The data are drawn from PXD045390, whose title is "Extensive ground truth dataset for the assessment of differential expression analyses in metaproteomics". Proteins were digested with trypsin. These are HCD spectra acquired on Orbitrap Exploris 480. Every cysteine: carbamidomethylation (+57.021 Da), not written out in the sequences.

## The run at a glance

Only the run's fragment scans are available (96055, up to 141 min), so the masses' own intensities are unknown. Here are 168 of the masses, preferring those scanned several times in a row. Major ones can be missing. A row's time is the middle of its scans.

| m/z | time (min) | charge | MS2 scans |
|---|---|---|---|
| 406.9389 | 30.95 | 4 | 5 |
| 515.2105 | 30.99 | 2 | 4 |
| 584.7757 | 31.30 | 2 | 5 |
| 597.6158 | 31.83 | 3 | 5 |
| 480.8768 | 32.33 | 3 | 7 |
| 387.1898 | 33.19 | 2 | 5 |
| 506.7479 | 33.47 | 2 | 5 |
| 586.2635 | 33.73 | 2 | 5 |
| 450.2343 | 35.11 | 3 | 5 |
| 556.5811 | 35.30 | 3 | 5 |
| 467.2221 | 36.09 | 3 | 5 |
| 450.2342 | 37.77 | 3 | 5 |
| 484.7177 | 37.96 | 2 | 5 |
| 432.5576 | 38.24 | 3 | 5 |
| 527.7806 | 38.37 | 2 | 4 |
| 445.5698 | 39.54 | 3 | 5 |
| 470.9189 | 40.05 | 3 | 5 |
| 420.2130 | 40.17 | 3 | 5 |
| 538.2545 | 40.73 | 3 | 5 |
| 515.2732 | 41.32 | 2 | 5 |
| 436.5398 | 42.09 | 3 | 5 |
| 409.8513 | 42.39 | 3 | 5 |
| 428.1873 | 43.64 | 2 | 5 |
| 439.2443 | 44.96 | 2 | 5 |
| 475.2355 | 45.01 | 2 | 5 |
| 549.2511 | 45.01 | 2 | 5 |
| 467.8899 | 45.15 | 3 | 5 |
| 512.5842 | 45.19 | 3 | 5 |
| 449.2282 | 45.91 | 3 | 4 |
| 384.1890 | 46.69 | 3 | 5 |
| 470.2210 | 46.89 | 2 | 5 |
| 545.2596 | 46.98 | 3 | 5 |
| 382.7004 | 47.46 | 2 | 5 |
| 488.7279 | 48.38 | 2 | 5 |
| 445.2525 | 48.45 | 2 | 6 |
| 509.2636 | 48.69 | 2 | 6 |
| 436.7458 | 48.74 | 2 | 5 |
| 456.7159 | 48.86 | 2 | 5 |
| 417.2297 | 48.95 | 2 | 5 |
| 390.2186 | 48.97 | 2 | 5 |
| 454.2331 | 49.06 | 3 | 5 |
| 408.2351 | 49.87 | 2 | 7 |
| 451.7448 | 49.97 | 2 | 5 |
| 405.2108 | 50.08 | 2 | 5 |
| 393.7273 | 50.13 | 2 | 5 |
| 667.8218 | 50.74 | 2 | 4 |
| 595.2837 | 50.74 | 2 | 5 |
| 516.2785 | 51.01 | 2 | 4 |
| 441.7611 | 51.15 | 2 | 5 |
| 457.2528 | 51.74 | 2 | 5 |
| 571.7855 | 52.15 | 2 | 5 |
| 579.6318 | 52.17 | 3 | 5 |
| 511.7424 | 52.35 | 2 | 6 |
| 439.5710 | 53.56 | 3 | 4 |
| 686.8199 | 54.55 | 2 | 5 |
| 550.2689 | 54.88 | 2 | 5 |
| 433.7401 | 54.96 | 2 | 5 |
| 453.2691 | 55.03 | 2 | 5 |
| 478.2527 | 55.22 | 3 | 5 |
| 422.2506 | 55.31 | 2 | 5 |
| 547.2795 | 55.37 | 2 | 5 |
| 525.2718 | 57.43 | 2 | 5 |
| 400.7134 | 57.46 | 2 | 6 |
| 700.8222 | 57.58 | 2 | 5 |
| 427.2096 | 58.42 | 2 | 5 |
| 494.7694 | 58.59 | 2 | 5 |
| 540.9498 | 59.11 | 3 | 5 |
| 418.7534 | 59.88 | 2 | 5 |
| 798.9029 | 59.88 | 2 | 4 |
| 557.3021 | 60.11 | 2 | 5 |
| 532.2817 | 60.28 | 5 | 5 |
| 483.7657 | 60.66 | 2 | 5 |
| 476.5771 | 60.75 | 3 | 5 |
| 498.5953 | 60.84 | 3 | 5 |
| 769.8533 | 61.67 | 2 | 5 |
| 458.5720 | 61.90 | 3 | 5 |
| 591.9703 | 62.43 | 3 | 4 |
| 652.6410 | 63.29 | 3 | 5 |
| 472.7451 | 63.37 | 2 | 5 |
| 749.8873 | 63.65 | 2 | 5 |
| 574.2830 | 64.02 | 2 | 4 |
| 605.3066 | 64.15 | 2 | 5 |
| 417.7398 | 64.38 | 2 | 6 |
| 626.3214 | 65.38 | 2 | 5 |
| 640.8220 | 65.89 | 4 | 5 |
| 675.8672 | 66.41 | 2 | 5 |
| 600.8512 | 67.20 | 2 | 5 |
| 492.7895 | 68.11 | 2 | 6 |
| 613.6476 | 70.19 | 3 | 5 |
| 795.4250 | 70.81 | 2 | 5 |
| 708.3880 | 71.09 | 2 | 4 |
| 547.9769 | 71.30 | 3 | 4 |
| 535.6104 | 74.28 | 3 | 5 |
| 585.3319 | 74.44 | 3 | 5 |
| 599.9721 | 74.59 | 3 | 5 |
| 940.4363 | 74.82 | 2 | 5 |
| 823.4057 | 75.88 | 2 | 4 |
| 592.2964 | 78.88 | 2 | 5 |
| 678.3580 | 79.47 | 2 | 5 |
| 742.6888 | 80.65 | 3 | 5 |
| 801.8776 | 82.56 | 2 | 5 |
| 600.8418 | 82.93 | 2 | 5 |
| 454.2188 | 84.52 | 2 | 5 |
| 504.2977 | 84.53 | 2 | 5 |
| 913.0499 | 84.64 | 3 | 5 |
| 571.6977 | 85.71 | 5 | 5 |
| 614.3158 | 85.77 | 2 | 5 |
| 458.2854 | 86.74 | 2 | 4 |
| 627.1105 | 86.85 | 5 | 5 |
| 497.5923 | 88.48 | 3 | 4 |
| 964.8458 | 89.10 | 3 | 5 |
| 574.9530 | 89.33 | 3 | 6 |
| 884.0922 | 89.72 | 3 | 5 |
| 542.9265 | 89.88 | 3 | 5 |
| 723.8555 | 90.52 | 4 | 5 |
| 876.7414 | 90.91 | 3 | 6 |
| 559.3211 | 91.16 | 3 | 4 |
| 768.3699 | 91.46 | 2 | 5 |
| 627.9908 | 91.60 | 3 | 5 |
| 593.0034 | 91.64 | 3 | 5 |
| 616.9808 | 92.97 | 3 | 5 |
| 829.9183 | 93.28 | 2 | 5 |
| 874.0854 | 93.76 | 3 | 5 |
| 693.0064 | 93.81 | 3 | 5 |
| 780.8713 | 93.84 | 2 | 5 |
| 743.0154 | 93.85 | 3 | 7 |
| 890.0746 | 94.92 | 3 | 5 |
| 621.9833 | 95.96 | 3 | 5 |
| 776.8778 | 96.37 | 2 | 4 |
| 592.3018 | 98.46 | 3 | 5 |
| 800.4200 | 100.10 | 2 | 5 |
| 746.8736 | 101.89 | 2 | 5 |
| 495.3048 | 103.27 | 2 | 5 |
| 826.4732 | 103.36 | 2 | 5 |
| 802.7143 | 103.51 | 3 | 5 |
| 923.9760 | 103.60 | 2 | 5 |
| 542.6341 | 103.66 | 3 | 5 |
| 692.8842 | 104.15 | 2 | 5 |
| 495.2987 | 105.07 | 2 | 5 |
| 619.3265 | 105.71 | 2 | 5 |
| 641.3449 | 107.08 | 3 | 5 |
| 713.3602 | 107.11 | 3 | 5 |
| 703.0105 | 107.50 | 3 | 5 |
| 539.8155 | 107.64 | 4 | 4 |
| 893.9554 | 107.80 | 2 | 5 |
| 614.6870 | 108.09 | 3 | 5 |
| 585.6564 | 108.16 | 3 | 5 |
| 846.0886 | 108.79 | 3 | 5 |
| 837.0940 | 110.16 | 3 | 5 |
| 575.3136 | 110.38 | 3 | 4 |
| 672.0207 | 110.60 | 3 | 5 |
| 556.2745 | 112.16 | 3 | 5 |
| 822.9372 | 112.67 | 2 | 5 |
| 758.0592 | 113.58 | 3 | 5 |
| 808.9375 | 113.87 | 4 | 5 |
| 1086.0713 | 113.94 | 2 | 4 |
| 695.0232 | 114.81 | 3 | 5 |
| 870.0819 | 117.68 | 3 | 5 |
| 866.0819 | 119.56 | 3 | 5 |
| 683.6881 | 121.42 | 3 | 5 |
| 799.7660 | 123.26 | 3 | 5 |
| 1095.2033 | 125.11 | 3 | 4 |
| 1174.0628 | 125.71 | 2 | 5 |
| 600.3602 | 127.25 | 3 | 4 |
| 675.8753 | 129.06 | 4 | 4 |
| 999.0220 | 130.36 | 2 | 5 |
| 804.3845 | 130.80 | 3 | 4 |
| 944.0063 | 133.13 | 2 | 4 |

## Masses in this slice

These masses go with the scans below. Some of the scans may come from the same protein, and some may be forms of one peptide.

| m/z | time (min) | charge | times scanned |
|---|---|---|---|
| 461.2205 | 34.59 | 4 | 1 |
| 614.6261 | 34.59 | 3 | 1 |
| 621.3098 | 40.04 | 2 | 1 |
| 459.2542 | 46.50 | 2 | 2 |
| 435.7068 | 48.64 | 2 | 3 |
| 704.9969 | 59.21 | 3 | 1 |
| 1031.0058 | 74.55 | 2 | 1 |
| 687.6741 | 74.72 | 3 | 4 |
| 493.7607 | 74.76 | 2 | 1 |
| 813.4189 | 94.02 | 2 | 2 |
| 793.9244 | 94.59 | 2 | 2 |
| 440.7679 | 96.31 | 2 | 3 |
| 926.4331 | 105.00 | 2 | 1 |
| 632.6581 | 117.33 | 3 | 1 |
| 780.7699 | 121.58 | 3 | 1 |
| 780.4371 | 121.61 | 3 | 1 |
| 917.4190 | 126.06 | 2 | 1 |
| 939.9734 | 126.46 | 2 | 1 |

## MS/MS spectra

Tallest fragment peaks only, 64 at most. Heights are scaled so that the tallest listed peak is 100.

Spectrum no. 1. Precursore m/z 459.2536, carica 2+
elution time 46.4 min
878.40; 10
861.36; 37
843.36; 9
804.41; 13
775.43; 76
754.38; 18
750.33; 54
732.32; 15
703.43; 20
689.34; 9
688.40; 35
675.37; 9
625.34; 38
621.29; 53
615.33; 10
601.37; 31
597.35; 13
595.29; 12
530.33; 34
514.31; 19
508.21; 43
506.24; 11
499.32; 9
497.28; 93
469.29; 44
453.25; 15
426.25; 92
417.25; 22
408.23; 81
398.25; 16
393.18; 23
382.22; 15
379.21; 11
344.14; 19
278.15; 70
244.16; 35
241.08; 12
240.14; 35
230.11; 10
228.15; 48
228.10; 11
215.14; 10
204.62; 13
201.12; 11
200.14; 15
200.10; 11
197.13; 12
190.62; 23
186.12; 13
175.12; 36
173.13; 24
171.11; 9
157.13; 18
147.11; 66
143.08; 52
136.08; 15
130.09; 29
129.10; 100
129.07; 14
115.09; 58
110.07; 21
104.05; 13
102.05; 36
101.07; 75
Sequence: AASSAILER (very strong)
Matched peaks: 102.05 (immonium E), 115.09 (a2), 143.08 (b2), 175.12 (y1), 230.11 (b3), 379.21 (y7-H2O++), 417.25 (y3), 530.33 (y4), 601.37 (y5), 688.40 (y6), 775.43 (y7)
Probably co-isolated: RAPTAQELDDMK (3+, m/z 458.89): 147.11 (y1), 228.15 (b2), 278.15 (y2), 393.18 (y3), 426.25 (b4), 497.28 (b5), 508.21 (y4), 621.29 (y5), 625.34 (b6), 750.33 (y6), 754.38 (b7), 878.40 (y7)

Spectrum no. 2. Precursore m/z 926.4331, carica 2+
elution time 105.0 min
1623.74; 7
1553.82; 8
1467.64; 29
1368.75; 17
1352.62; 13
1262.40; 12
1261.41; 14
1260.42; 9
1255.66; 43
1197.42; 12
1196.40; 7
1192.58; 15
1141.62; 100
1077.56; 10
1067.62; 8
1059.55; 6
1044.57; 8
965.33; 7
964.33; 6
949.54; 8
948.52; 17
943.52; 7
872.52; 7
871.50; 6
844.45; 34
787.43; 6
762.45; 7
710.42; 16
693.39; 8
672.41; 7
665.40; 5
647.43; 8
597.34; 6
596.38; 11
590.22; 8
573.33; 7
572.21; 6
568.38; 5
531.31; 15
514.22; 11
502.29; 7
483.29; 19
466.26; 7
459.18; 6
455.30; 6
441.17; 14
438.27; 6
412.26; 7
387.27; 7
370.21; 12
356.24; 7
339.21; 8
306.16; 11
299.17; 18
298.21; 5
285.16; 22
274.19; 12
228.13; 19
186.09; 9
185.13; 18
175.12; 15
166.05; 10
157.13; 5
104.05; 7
Sequence: LNGVDCDEGEDFLIVR as its M+1 isotope (very strong)
Matched peaks: 175.12 (y1), 228.13 (b2), 274.19 (y2), 285.16 (b3), 387.27 (y3), 647.43 (y5), 762.45 (y6), 948.52 (y8), 1059.55 (y9-H2O), 1077.56 (y9), 1192.58 (y10), 1352.62 (y11), 1467.64 (y12), 1623.74 (y14)

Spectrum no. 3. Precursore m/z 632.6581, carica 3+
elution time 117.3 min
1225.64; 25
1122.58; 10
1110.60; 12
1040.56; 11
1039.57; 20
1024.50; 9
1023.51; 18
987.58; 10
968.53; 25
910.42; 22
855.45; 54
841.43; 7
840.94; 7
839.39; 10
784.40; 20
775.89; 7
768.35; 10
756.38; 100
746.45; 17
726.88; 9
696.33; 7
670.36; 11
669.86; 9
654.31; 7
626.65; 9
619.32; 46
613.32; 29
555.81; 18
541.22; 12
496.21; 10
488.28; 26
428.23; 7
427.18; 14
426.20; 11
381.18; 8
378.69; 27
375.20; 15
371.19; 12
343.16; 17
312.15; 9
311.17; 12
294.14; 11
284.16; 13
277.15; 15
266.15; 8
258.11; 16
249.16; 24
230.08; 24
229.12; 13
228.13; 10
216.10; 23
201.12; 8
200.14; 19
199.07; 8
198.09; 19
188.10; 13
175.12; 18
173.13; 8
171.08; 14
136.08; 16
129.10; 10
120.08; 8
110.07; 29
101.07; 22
Sequence: QSIDNIDAALVHMLAER (very strong)
Matched peaks: 101.07 (a1), 110.07 (immonium H), 173.13 (int(SI-CO)), 175.12 (y1), 188.10 (y3++), 198.09 (b2-H2O), 199.07 (b2-NH3), 200.14 (int(NI-CO)), 201.12 (int(SI)), 216.10 (b2), 228.13 (int(NI)), 229.12 (int(ID)), 230.08 (int(DN)), 258.11 (int(DAA)), 311.17 (b3-H2O), 312.15 (b3-NH3), 343.16 (int(IDN)), 371.19 (int(IDAA)), 375.20 (y3), 378.69 (y6++), 426.20 (b4-H2O), 427.18 (b4-NH3), 428.23 (y7++), 488.28 (y4), 541.22 (b5-NH3), 555.81 (y10++), 613.32 (y11++), 619.32 (y5), 626.65 (parent-H2O+++), 654.31 (b6-NH3), 669.86 (y12++), 670.36 (y12++ iso1), 696.33 (b13-NH3++), 726.88 (y13++), 756.38 (y6), 768.35 (b7-H2O), 775.89 (y14-NH3++), 784.40 (y14++), 839.39 (b8-H2O), 840.94 (y15++), 855.45 (y7), 910.42 (b9-H2O), 968.53 (y8), 1023.51 (b10-H2O), 1024.50 (b10-NH3), 1039.57 (y9), 1110.60 (y10), 1122.58 (b11-H2O), 1225.64 (y11)

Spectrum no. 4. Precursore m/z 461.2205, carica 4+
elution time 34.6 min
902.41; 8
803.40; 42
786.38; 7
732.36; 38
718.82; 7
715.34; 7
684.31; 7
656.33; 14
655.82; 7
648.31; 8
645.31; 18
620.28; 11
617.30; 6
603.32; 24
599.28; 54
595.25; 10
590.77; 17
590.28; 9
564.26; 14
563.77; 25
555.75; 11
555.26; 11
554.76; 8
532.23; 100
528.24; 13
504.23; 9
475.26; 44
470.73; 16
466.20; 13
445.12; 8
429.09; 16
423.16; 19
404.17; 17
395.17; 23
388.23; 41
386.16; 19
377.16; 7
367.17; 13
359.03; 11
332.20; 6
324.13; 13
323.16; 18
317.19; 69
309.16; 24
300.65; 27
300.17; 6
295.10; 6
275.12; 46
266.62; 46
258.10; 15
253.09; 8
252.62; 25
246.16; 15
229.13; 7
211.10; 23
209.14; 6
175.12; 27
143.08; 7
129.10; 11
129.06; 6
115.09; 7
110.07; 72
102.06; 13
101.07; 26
Sequence: HHEQIAADHAEQSAAAR (very strong)
Matched peaks: 101.07 (immonium Q), 102.06 (immonium E), 110.07 (immonium H), 115.09 (int(AA-CO)), 143.08 (int(AA)), 175.12 (y1), 229.13 (y2-NH3), 246.16 (y2), 253.09 (int(DH)), 258.10 (b4-NH3++), 266.62 (b4++), 275.12 (b2), 300.17 (y3-NH3), 317.19 (y3), 323.16 (b5++), 324.13 (int(ADH)), 377.16 (int(HEQ-H2O)), 386.16 (b3-H2O), 388.23 (y4), 395.17 (int(HEQ)), 404.17 (b3), 466.20 (int(HAEQ)), 470.73 (y9++), 475.26 (y5), 504.23 (a4), 528.24 (y10++), 532.23 (b4), 554.76 (y11-H2O++), 555.26 (y11-NH3++), 555.75 (b10++), 563.77 (y11++), 590.28 (y12-H2O++), 590.77 (y12-NH3++), 599.28 (y12++), 603.32 (y6), 620.28 (b11++), 645.31 (b5), 655.82 (y13++), 684.31 (b12++), 715.34 (y7-NH3), 718.82 (b13-H2O++), 732.36 (y7), 786.38 (y8-NH3), 803.40 (y8), 902.41 (b8)

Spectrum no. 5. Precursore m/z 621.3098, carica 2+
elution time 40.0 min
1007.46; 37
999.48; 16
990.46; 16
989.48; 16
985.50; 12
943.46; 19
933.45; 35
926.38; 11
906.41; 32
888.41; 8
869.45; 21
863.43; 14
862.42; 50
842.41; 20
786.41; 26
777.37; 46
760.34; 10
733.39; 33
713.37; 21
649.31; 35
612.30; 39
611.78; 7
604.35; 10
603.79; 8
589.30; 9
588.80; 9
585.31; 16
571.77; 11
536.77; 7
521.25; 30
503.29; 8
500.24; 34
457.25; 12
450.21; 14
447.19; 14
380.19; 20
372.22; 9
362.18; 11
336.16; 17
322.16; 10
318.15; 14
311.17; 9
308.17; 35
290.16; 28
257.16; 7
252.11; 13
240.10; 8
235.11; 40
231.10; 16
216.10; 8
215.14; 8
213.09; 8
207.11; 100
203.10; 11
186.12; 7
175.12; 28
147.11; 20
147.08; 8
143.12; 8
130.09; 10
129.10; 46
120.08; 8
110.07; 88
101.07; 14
Sequence: ELHEETGISAR (very strong)
Matched peaks: 110.07 (immonium H), 175.12 (y1), 215.14 (a2), 362.18 (b3-H2O), 380.19 (b3), 500.24 (y9++), 503.29 (y5), 604.35 (y6), 612.30 (parent-H2O++), 733.39 (y7), 862.42 (y8), 999.48 (y9)
Probably co-isolated: SFTEQQAQM[Oxidation]R (2+, m/z 621.28): 235.11 (b2), 322.16 (y2), 336.16 (b3), 450.21 (y3), 521.25 (y4), 649.31 (y5), 906.41 (y7)

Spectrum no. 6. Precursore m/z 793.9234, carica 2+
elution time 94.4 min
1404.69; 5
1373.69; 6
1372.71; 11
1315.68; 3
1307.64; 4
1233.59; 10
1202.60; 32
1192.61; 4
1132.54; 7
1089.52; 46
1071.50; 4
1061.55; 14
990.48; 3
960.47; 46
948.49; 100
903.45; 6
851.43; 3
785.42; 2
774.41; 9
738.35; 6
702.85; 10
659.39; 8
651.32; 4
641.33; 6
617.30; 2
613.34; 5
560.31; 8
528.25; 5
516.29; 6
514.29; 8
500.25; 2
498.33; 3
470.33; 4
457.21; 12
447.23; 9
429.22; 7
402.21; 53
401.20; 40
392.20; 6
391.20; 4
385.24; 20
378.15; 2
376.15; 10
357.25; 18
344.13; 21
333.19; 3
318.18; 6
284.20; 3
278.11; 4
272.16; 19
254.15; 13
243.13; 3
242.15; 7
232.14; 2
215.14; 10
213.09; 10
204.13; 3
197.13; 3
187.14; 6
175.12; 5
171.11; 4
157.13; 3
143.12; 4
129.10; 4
Sequence: ITGLLEGEDVINTGR (very strong)
Matched peaks: 175.12 (y1), 187.14 (a2), 197.13 (b2-H2O), 215.14 (b2), 232.14 (y2), 254.15 (b3-H2O), 272.16 (b3), 284.20 (int(GLL)), 333.19 (y3), 357.25 (a4), 385.24 (b4), 429.22 (y4-H2O), 447.23 (y4), 470.33 (a5), 498.33 (b5), 560.31 (y5), 659.39 (y6), 774.41 (y7), 785.42 (parent-NH3++), 903.45 (y8), 960.47 (y9), 1071.50 (y10-H2O), 1089.52 (y10), 1202.60 (y11), 1315.68 (y12), 1372.71 (y13)
Probably co-isolated: LAPDMLPLSGQYQR (2+, m/z 794.91): 528.25 (b5), 641.33 (b6), 651.32 (y5), 738.35 (y6), 851.43 (y7), 948.49 (y8), 1192.61 (y10), 1307.64 (y11), 1404.69 (y12)

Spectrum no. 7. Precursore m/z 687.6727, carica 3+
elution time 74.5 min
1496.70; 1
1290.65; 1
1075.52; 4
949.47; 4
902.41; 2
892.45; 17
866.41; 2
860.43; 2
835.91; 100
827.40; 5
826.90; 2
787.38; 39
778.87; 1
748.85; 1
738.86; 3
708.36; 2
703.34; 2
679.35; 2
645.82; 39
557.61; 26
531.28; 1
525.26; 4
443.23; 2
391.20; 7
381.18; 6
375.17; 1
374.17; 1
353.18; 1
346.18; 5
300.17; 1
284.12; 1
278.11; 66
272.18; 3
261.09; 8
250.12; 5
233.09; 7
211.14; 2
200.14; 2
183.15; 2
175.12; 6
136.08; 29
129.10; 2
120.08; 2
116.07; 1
Sequence: YNLPPADPAREEYQIER (very strong)
Matched peaks: 136.08 (immonium Y), 175.12 (y1), 183.15 (int(LP-CO)), 211.14 (int(LP)), 250.12 (a2), 261.09 (b2-NH3), 278.11 (b2), 284.12 (int(PAD)), 346.18 (y5-NH3++), 374.17 (b3-NH3), 381.18 (int(PPAD)), 391.20 (b3), 557.61 (y14+++), 645.82 (y10++), 703.34 (y11++), 708.36 (y5), 738.86 (y12++), 778.87 (y13-NH3++), 787.38 (y13++), 826.90 (y14-H2O++), 827.40 (y14-NH3++), 835.91 (y14++), 892.45 (y15++), 949.47 (y16++), 1290.65 (y10)

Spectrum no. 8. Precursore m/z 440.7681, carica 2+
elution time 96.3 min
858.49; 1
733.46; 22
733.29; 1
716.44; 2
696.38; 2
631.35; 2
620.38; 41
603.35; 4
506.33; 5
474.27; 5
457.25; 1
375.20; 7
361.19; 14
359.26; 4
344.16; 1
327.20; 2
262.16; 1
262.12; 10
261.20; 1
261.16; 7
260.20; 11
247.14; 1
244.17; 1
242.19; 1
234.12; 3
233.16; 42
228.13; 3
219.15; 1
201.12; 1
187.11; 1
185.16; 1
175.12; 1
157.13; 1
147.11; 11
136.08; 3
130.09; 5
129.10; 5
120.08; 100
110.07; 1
Sequence: FLNFVIK (moderate); alternatively FLNFVLK (very weak)
Matched peaks, taking the likeliest candidate: 120.08 (immonium F), 129.10 (y1-H2O), 130.09 (y1-NH3), 147.11 (y1), 219.15 (int(FV-CO)), 228.13 (int(LN)), 233.16 (a2), 234.12 (int(NF-CO)), 242.19 (y2-H2O), 247.14 (int(FV)), 260.20 (y2), 261.16 (b2), 262.12 (int(NF)), 359.26 (y3), 361.19 (int(NFV)), 375.20 (b3), 474.27 (int(LNFV)), 506.33 (y4), 603.35 (y5-NH3), 620.38 (y5), 716.44 (y6-NH3), 733.46 (y6)

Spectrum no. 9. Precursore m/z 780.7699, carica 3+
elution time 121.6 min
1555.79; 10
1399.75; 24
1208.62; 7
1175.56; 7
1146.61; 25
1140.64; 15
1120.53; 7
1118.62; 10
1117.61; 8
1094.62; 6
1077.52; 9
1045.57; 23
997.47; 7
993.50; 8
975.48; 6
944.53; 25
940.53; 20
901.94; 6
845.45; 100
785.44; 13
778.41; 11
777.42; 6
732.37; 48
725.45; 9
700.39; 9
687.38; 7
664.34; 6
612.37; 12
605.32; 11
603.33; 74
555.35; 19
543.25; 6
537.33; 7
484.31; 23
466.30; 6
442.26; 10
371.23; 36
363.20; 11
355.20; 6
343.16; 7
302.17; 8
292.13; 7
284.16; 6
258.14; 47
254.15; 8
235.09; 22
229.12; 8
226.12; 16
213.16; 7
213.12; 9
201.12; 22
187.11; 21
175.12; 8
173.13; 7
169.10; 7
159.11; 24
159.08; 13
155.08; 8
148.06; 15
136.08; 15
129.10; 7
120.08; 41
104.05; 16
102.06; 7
Sequence: SAVLLAGLNTPGVTTVIEPVMTR as its M+1 isotope (very strong)
Matched peaks: 102.06 (immonium E), 104.05 (immonium M), 155.08 (int(PG)), 159.08 (b2), 173.13 (int(VT-CO)), 175.12 (y1), 201.12 (int(VT)), 213.16 (int(VL)), 254.15 (int(PGV)), 258.14 (b3), 302.17 (y5++), 355.20 (int(TPGV)), 371.23 (b4), 466.30 (b5-H2O), 484.31 (b5), 555.35 (b6), 603.33 (y5), 612.37 (b7), 700.39 (y13++), 725.45 (b8), 732.37 (y6), 845.45 (y7), 944.53 (y8), 1045.57 (y9), 1094.62 (b12), 1146.61 (y10), 1399.75 (y13)

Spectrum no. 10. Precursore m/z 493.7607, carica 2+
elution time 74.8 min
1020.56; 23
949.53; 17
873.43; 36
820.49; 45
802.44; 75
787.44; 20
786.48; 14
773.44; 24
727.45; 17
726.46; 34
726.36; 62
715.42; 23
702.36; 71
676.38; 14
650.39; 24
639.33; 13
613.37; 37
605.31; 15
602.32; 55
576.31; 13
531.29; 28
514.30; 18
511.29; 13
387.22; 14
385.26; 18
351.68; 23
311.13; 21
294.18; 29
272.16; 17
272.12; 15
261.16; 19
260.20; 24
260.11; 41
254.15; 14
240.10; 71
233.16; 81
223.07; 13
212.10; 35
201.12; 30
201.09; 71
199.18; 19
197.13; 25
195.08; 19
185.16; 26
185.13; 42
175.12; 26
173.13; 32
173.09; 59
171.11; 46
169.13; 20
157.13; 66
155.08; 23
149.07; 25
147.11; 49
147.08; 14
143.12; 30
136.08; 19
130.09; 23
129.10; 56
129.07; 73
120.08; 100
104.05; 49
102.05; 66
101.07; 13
Sequence: LFSTYDLK (strong)
Matched peaks: 120.08 (immonium F), 129.10 (y1-H2O), 130.09 (y1-NH3), 136.08 (immonium Y), 147.11 (y1), 233.16 (a2), 260.20 (y2), 261.16 (b2), 639.33 (y5), 726.36 (y6), 873.43 (y7)
Probably co-isolated: EQAEAEGLDKIFK (3+, m/z 493.26): 294.18 (y2), 650.39 (y5), 820.49 (y7), 949.53 (y8), 1020.56 (y9)

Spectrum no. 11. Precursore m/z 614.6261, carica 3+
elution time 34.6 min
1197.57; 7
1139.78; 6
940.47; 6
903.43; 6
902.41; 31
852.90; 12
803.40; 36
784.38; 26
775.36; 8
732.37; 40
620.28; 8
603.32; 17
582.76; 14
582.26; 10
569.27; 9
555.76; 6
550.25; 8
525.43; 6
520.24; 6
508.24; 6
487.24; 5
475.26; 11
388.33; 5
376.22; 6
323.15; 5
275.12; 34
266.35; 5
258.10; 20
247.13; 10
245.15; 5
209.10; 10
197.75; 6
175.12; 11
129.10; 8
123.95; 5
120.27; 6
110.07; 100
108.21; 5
Same neutral mass as scan 4, in a different charge state and at about the same time. Recurring here: scan 4's b8, b10++, b11++, y1, y5, y6, y7 and y8.
Sequence: HHEQIAADHAEQSAAAR (very strong)
Matched peaks: 110.07 (immonium H), 175.12 (y1), 209.10 (int(HA)), 247.13 (a2), 258.10 (b4-NH3++), 275.12 (b2), 323.15 (b5++), 475.26 (y5), 520.24 (b9++), 555.76 (b10++), 603.32 (y6), 620.28 (b11++), 732.37 (y7), 775.36 (y15-H2O++), 784.38 (y15++), 803.40 (y8), 852.90 (y16++), 902.41 (b8), 940.47 (y9), 1197.57 (y12)

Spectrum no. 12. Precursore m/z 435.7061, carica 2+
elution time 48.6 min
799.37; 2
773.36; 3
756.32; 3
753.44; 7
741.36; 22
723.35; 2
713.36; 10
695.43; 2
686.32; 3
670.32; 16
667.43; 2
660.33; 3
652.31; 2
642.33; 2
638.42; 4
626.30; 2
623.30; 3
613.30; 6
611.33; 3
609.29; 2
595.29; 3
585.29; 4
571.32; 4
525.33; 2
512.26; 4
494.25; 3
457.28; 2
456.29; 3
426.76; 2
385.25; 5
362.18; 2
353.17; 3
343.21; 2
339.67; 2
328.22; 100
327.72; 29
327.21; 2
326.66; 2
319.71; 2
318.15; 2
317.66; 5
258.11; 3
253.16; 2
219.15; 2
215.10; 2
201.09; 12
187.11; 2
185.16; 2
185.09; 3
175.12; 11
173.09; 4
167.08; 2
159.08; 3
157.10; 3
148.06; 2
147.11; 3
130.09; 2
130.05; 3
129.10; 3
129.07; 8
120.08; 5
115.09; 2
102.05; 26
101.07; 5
Sequence: AEGTM[Oxidation]AFK (strong)
Matched peaks: 102.05 (immonium E), 120.08 (immonium F), 129.10 (y1-H2O), 130.09 (y1-NH3), 147.11 (y1), 173.09 (a2), 201.09 (b2), 258.11 (b3), 326.66 (y6-H2O++), 512.26 (y4), 595.29 (y5-H2O), 613.30 (y5), 652.31 (y6-H2O), 670.32 (y6), 799.37 (y7)

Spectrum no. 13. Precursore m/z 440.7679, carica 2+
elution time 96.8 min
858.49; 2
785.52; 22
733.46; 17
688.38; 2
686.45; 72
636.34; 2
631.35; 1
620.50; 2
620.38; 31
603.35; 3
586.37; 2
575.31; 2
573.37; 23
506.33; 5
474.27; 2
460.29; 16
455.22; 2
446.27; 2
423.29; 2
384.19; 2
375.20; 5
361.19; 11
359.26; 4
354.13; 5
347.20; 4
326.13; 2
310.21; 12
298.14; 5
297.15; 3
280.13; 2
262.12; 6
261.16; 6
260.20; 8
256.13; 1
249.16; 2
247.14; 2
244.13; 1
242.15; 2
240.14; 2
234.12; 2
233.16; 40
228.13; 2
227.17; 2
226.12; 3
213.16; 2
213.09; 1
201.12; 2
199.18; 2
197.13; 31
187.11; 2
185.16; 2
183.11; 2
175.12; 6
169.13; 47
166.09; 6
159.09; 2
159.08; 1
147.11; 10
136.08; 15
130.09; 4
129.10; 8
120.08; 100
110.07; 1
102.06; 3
Sequence: FLNFVIK (moderate); alternatively FLNFVLK (very weak)
Matched peaks, taking the likeliest candidate: 120.08 (immonium F), 129.10 (y1-H2O), 130.09 (y1-NH3), 147.11 (y1), 185.16 (int(VI-CO)), 213.16 (int(VI)), 228.13 (int(LN)), 233.16 (a2), 234.12 (int(NF-CO)), 247.14 (int(FV)), 260.20 (y2), 261.16 (b2), 262.12 (int(NF)), 347.20 (a3), 359.26 (y3), 361.19 (int(NFV)), 375.20 (b3), 474.27 (int(LNFV)), 506.33 (y4), 603.35 (y5-NH3), 620.38 (y5), 733.46 (y6)

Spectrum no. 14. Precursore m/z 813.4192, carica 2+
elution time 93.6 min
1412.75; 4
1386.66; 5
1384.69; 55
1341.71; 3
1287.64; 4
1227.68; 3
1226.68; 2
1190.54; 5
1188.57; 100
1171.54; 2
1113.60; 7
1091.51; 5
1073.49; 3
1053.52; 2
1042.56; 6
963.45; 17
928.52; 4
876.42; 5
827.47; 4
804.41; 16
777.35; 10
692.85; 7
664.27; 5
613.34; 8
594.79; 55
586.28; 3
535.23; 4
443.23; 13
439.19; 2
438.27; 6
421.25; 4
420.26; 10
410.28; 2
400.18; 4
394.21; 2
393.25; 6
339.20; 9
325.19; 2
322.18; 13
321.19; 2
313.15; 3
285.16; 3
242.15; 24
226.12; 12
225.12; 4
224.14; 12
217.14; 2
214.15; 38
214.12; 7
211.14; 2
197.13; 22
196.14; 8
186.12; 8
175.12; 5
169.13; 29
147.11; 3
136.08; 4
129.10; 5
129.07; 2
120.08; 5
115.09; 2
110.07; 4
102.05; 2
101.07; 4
Sequence: QLPVPQSVLECAER (very strong)
Matched peaks: 101.07 (a1), 102.05 (immonium E), 169.13 (int(PV-CO)), 175.12 (y1), 197.13 (int(PV)), 211.14 (int(LP)), 214.15 (a2), 224.14 (b2-H2O), 225.12 (b2-NH3), 226.12 (int(PQ)), 242.15 (b2), 313.15 (int(PQS)), 321.19 (b3-H2O), 322.18 (b3-NH3), 325.19 (int(VPQ)), 339.20 (b3), 410.28 (a4), 420.26 (b4-H2O), 438.27 (b4), 535.23 (y4), 586.28 (y10-NH3++), 594.79 (y10++), 664.27 (y5), 692.85 (y12++), 777.35 (y6), 804.41 (parent-H2O++), 876.42 (y7), 963.45 (y8), 1091.51 (y9), 1171.54 (y10-NH3), 1188.57 (y10), 1287.64 (y11), 1384.69 (y12)
Probably co-isolated: NVADLANTTIGLPNGR (2+, m/z 813.43): 214.12 (b2), 285.16 (b3), 400.18 (b4), 443.23 (y4), 613.34 (y6), 827.47 (y8), 928.52 (y9), 1042.56 (y10), 1113.60 (y11), 1226.68 (y12), 1341.71 (y13), 1412.75 (y14)

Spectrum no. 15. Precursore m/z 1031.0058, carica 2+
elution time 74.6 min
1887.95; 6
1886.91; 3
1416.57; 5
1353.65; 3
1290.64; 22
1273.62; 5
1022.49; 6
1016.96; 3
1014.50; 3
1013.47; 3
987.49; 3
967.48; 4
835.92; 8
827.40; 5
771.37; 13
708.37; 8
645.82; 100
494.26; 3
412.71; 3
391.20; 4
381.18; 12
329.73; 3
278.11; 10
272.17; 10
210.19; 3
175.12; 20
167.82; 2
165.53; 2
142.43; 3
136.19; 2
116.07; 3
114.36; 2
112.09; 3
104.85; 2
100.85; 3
Same neutral mass as scan 7, in a different charge state and at about the same time. Shared peaks include that scan's b2, b3, y1, y5, y10, y10++ and y14++.
Sequence: YNLPPADPAREEYQIER (strong)
Matched peaks: 112.09 (immonium R-NH3), 175.12 (y1), 278.11 (b2), 381.18 (int(PPAD)), 391.20 (b3), 645.82 (y10++), 708.37 (y5), 771.37 (b7), 827.40 (y14-NH3++), 835.92 (y14++), 1022.49 (parent-NH3++), 1273.62 (y10-NH3), 1290.64 (y10), 1353.65 (b12), 1886.91 (b16)

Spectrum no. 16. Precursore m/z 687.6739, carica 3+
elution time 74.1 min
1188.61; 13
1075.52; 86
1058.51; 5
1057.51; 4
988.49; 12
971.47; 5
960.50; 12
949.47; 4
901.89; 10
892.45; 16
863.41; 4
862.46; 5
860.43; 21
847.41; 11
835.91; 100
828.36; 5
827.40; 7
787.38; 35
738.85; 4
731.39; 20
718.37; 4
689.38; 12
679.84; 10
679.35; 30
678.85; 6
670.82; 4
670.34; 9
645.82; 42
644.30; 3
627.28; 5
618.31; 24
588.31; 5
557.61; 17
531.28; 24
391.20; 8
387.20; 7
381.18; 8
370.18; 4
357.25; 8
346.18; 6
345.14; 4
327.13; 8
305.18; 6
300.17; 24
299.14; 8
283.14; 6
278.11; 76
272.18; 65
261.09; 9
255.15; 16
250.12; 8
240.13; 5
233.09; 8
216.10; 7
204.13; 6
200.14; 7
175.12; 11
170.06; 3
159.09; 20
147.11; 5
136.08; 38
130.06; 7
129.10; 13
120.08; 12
The same neutral mass as scan 15, at another charge and at about the same time. Shared peaks include scan 15's b2, b3, y1, y10++ and y14++.
Sequence: YNLPPADPAREEYQIER (strong)
Matched peaks: 136.08 (immonium Y), 175.12 (y1), 250.12 (a2), 261.09 (b2-NH3), 278.11 (b2), 346.18 (y5-NH3++), 381.18 (int(PPAD)), 391.20 (b3), 557.61 (y14+++), 645.82 (y10++), 738.85 (y12++), 787.38 (y13++), 827.40 (y14-NH3++), 835.91 (y14++), 892.45 (y15++), 949.47 (y16++)
Probably co-isolated: WLSQELSPETGK (2+, m/z 687.85): 147.11 (y1), 204.13 (y2), 300.17 (b2), 305.18 (y3), 387.20 (b3), 531.28 (y5), 618.31 (y6), 644.30 (b5), 731.39 (y7), 860.43 (y8), 988.49 (y9), 1075.52 (y10), 1188.61 (y11)

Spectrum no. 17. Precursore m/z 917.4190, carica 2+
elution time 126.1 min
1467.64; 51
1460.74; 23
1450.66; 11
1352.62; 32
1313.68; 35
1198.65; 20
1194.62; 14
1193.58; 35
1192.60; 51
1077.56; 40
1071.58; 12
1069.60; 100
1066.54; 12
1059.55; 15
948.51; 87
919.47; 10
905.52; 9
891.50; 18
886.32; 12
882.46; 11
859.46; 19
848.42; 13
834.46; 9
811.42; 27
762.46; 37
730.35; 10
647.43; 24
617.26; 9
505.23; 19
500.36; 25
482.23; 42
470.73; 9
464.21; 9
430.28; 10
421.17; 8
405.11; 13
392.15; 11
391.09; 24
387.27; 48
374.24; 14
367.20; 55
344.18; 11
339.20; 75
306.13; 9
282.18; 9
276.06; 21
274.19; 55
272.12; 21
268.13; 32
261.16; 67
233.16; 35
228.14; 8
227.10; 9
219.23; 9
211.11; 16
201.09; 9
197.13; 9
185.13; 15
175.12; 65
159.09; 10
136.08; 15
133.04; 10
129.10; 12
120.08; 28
Sequence: LN[Ammonia-loss]GVDCDEGEDFLIVR (moderate)
Matched peaks: 120.08 (immonium F), 133.04 (immonium C(cam)), 175.12 (y1), 211.11 (b2), 233.16 (int(FL-CO)), 261.16 (int(FL)), 268.13 (b3), 272.12 (int(GVD)), 274.19 (y2), 276.06 (int(DC)), 339.20 (a4), 367.20 (b4), 374.24 (int(FLI)), 387.27 (y3), 391.09 (int(DCD)), 392.15 (int(EDF)), 405.11 (int(CDE)), 464.21 (b5-H2O), 482.23 (b5), 500.36 (y4), 647.43 (y5), 762.46 (y6), 886.32 (b8), 891.50 (y7), 948.51 (y8), 1059.55 (y9-H2O), 1077.56 (y9), 1192.60 (y10), 1352.62 (y11), 1467.64 (y12)

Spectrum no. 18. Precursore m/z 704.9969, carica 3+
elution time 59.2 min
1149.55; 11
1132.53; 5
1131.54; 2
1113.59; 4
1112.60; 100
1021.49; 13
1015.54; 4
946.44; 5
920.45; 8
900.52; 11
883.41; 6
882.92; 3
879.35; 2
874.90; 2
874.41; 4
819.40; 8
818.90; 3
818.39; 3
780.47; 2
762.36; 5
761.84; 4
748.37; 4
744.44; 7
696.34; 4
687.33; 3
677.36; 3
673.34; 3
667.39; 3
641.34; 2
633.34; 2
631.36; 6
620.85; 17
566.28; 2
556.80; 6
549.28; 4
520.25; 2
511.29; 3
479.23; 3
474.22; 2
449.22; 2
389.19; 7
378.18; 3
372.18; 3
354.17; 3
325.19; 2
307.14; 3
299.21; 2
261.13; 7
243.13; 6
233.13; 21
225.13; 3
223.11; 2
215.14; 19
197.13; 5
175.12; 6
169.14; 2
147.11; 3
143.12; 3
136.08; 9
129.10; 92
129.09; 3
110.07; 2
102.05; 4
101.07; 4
Sequence: not identified
A peptide near this m/z would explain some peaks: GLKPDGVIGQATVR (2+, m/z 705.90): 175.12 (y1), 299.21 (b3), 511.29 (b5), 631.36 (y6), 744.44 (y7), 900.52 (y9), 1112.60 (y11)

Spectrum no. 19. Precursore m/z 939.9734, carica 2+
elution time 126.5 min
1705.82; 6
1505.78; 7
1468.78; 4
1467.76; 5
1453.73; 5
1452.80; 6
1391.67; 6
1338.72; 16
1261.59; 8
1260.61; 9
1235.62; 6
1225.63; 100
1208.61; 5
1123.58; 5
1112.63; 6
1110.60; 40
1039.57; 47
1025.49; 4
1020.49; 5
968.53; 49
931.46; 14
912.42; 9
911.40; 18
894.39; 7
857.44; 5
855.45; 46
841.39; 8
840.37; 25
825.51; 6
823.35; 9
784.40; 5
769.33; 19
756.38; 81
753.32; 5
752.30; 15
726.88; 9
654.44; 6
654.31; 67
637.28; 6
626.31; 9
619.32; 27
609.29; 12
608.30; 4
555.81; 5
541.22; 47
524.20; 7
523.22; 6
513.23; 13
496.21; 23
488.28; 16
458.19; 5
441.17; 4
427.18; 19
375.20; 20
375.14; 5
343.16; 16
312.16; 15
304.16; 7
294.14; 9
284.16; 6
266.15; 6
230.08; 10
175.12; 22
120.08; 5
Against scan 3, this peptide measures about 17.02 Da lighter. Shared peaks include that scan's y7, y8, y9, y10, y10++, y11, y13++ and y14++.
Sequence: [Gln->pyro-Glu]-QSIDNIDAALVHMLAER (very strong)
Matched peaks: 175.12 (y1), 230.08 (int(DN)), 284.16 (a3), 294.14 (b3-H2O), 304.16 (y2), 312.16 (b3), 343.16 (int(IDN)), 375.20 (y3), 427.18 (b4), 488.28 (y4), 513.23 (a5), 523.22 (b5-H2O), 524.20 (b5-NH3), 541.22 (b5), 555.81 (y10++), 619.32 (y5), 626.31 (a6), 637.28 (b6-NH3), 654.31 (b6), 726.88 (y13++), 752.30 (b7-NH3), 756.38 (y6), 769.33 (b7), 784.40 (y14++), 823.35 (b8-NH3), 840.37 (b8), 855.45 (y7), 894.39 (b9-NH3), 911.40 (b9), 931.46 (parent-NH3++), 968.53 (y8), 1039.57 (y9), 1110.60 (y10), 1123.58 (b11), 1208.61 (y11-NH3), 1225.63 (y11), 1260.61 (b12), 1338.72 (y12), 1391.67 (b13)

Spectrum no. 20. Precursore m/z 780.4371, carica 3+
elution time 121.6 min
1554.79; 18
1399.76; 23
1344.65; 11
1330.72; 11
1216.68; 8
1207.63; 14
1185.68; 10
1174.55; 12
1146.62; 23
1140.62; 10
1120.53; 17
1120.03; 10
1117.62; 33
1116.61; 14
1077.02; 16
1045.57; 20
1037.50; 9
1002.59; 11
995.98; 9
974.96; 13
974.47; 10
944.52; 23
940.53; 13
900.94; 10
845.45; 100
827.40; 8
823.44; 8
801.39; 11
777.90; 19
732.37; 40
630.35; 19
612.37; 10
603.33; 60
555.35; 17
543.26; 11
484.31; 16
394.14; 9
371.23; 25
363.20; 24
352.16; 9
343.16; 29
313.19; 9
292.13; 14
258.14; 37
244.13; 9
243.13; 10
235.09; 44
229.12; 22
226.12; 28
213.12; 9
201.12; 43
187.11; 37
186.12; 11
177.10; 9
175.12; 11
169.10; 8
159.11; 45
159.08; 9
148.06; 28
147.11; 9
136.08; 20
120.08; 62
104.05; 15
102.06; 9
Sequence: SAVLLAGLNTPGVTTVIEPVMTR (very strong)
Matched peaks: 102.06 (immonium E), 104.05 (immonium M), 159.08 (b2), 175.12 (y1), 258.14 (b3), 371.23 (b4), 484.31 (b5), 555.35 (b6), 603.33 (y5), 612.37 (b7), 732.37 (y6), 845.45 (y7), 944.52 (y8), 1045.57 (y9), 1146.62 (y10), 1399.76 (y13)
Probably co-isolated: VSGFFMDPLGIHRFDGVDISE (3+, m/z 780.04): 148.06 (y1), 187.11 (b2), 235.09 (y2), 244.13 (b3), 1174.55 (y10), 1344.65 (y12), 1554.79 (y14)

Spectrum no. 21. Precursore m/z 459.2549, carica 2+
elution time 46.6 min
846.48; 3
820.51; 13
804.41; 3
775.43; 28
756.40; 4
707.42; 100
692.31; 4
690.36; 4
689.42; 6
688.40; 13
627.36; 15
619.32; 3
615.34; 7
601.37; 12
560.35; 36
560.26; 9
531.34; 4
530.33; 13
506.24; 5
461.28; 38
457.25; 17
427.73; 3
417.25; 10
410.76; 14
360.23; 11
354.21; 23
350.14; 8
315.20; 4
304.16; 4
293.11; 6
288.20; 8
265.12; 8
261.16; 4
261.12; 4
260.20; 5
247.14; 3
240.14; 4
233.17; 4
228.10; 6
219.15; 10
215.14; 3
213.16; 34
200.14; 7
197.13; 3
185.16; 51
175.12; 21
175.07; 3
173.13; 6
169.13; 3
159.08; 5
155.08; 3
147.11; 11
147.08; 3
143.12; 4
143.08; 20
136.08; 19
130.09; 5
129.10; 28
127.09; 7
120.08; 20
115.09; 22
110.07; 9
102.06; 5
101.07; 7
The same precursor as scan 1 and at about the same time. Recurring here: that scan's b2, y1, y3, y4, y5, y6 and y7.
Sequence: AASSAILER (very strong)
Matched peaks: 102.06 (immonium E), 115.09 (a2), 143.08 (b2), 175.12 (y1), 304.16 (y2), 417.25 (y3), 530.33 (y4), 601.37 (y5), 688.40 (y6), 775.43 (y7), 846.48 (y8)

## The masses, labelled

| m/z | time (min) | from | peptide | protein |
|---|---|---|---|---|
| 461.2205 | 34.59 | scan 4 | HHEQIAADHAEQSAAAR | chorismate mutase (Q1MAK6) |
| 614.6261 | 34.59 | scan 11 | HHEQIAADHAEQSAAAR | chorismate mutase (Q1MAK6) |
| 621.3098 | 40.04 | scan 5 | ELHEETGISAR | NUDIX family protein (Q1MJ36) |
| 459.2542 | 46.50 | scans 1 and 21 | AASSAILER | NUDIX family protein (Q1MJ36) |
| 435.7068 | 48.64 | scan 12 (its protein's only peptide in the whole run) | AEGTM[Oxidation]AFK | DUF4302 domain-containing protein (A0A174TDP8) (rests on one peptide) |
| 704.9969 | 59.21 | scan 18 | unknown | - |
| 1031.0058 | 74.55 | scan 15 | YNLPPADPAREEYQIER | chorismate mutase (Q1MAK6) |
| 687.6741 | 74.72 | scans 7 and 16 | YNLPPADPAREEYQIER | chorismate mutase (Q1MAK6) |
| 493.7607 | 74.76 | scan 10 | LFSTYDLK | NUDIX family protein (Q1MJ36) |
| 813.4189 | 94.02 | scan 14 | QLPVPQSVLECAER | NUDIX family protein (Q1MJ36) |
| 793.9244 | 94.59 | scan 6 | ITGLLEGEDVINTGR | aroA |
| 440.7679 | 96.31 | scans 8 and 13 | FLNFVIK (I or L uncertain) | chorismate mutase (Q1MAK6) |
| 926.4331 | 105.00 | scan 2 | LNGVDCDEGEDFLIVR as its M+1 isotope | aroA |
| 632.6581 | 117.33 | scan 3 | QSIDNIDAALVHMLAER | chorismate mutase (Q1MAK6) |
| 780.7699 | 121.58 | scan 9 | SAVLLAGLNTPGVTTVIEPVMTR as its M+1 isotope | aroA |
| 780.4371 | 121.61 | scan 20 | SAVLLAGLNTPGVTTVIEPVMTR | aroA |
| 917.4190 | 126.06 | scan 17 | LN[Ammonia-loss]GVDCDEGEDFLIVR (uncertain) | aroA, if the peptide is right |
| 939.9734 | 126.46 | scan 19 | [Gln->pyro-Glu]-QSIDNIDAALVHMLAER | chorismate mutase (Q1MAK6) |

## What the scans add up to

- Scans 1, 5, 10, 14 and 21: 4 peptides of NUDIX family protein (RL1529, Q1MJ36, Rhizobium johnstonii). These scans cover residues 7-15, 53-63, 67-74 and 120-133 of its 138 residues.
- Scans 2, 6, 9 and 20: 3 peptides of 3-phosphoshikimate 1-carboxyvinyltransferase (aroA, Q1MN56, Rhizobium johnstonii). These scans cover residues 47-61, 178-200 and 367-382 of its 452 residues. Scan 17 may belong here too.
- Scans 3, 4, 7, 8, 11, 13, 15, 16 and 19: 4 peptides of chorismate mutase (RL4548, Q1MAK6, Rhizobium johnstonii). These scans cover residues 15-31, 45-61, 79-85 and 90-106 of its 106 residues.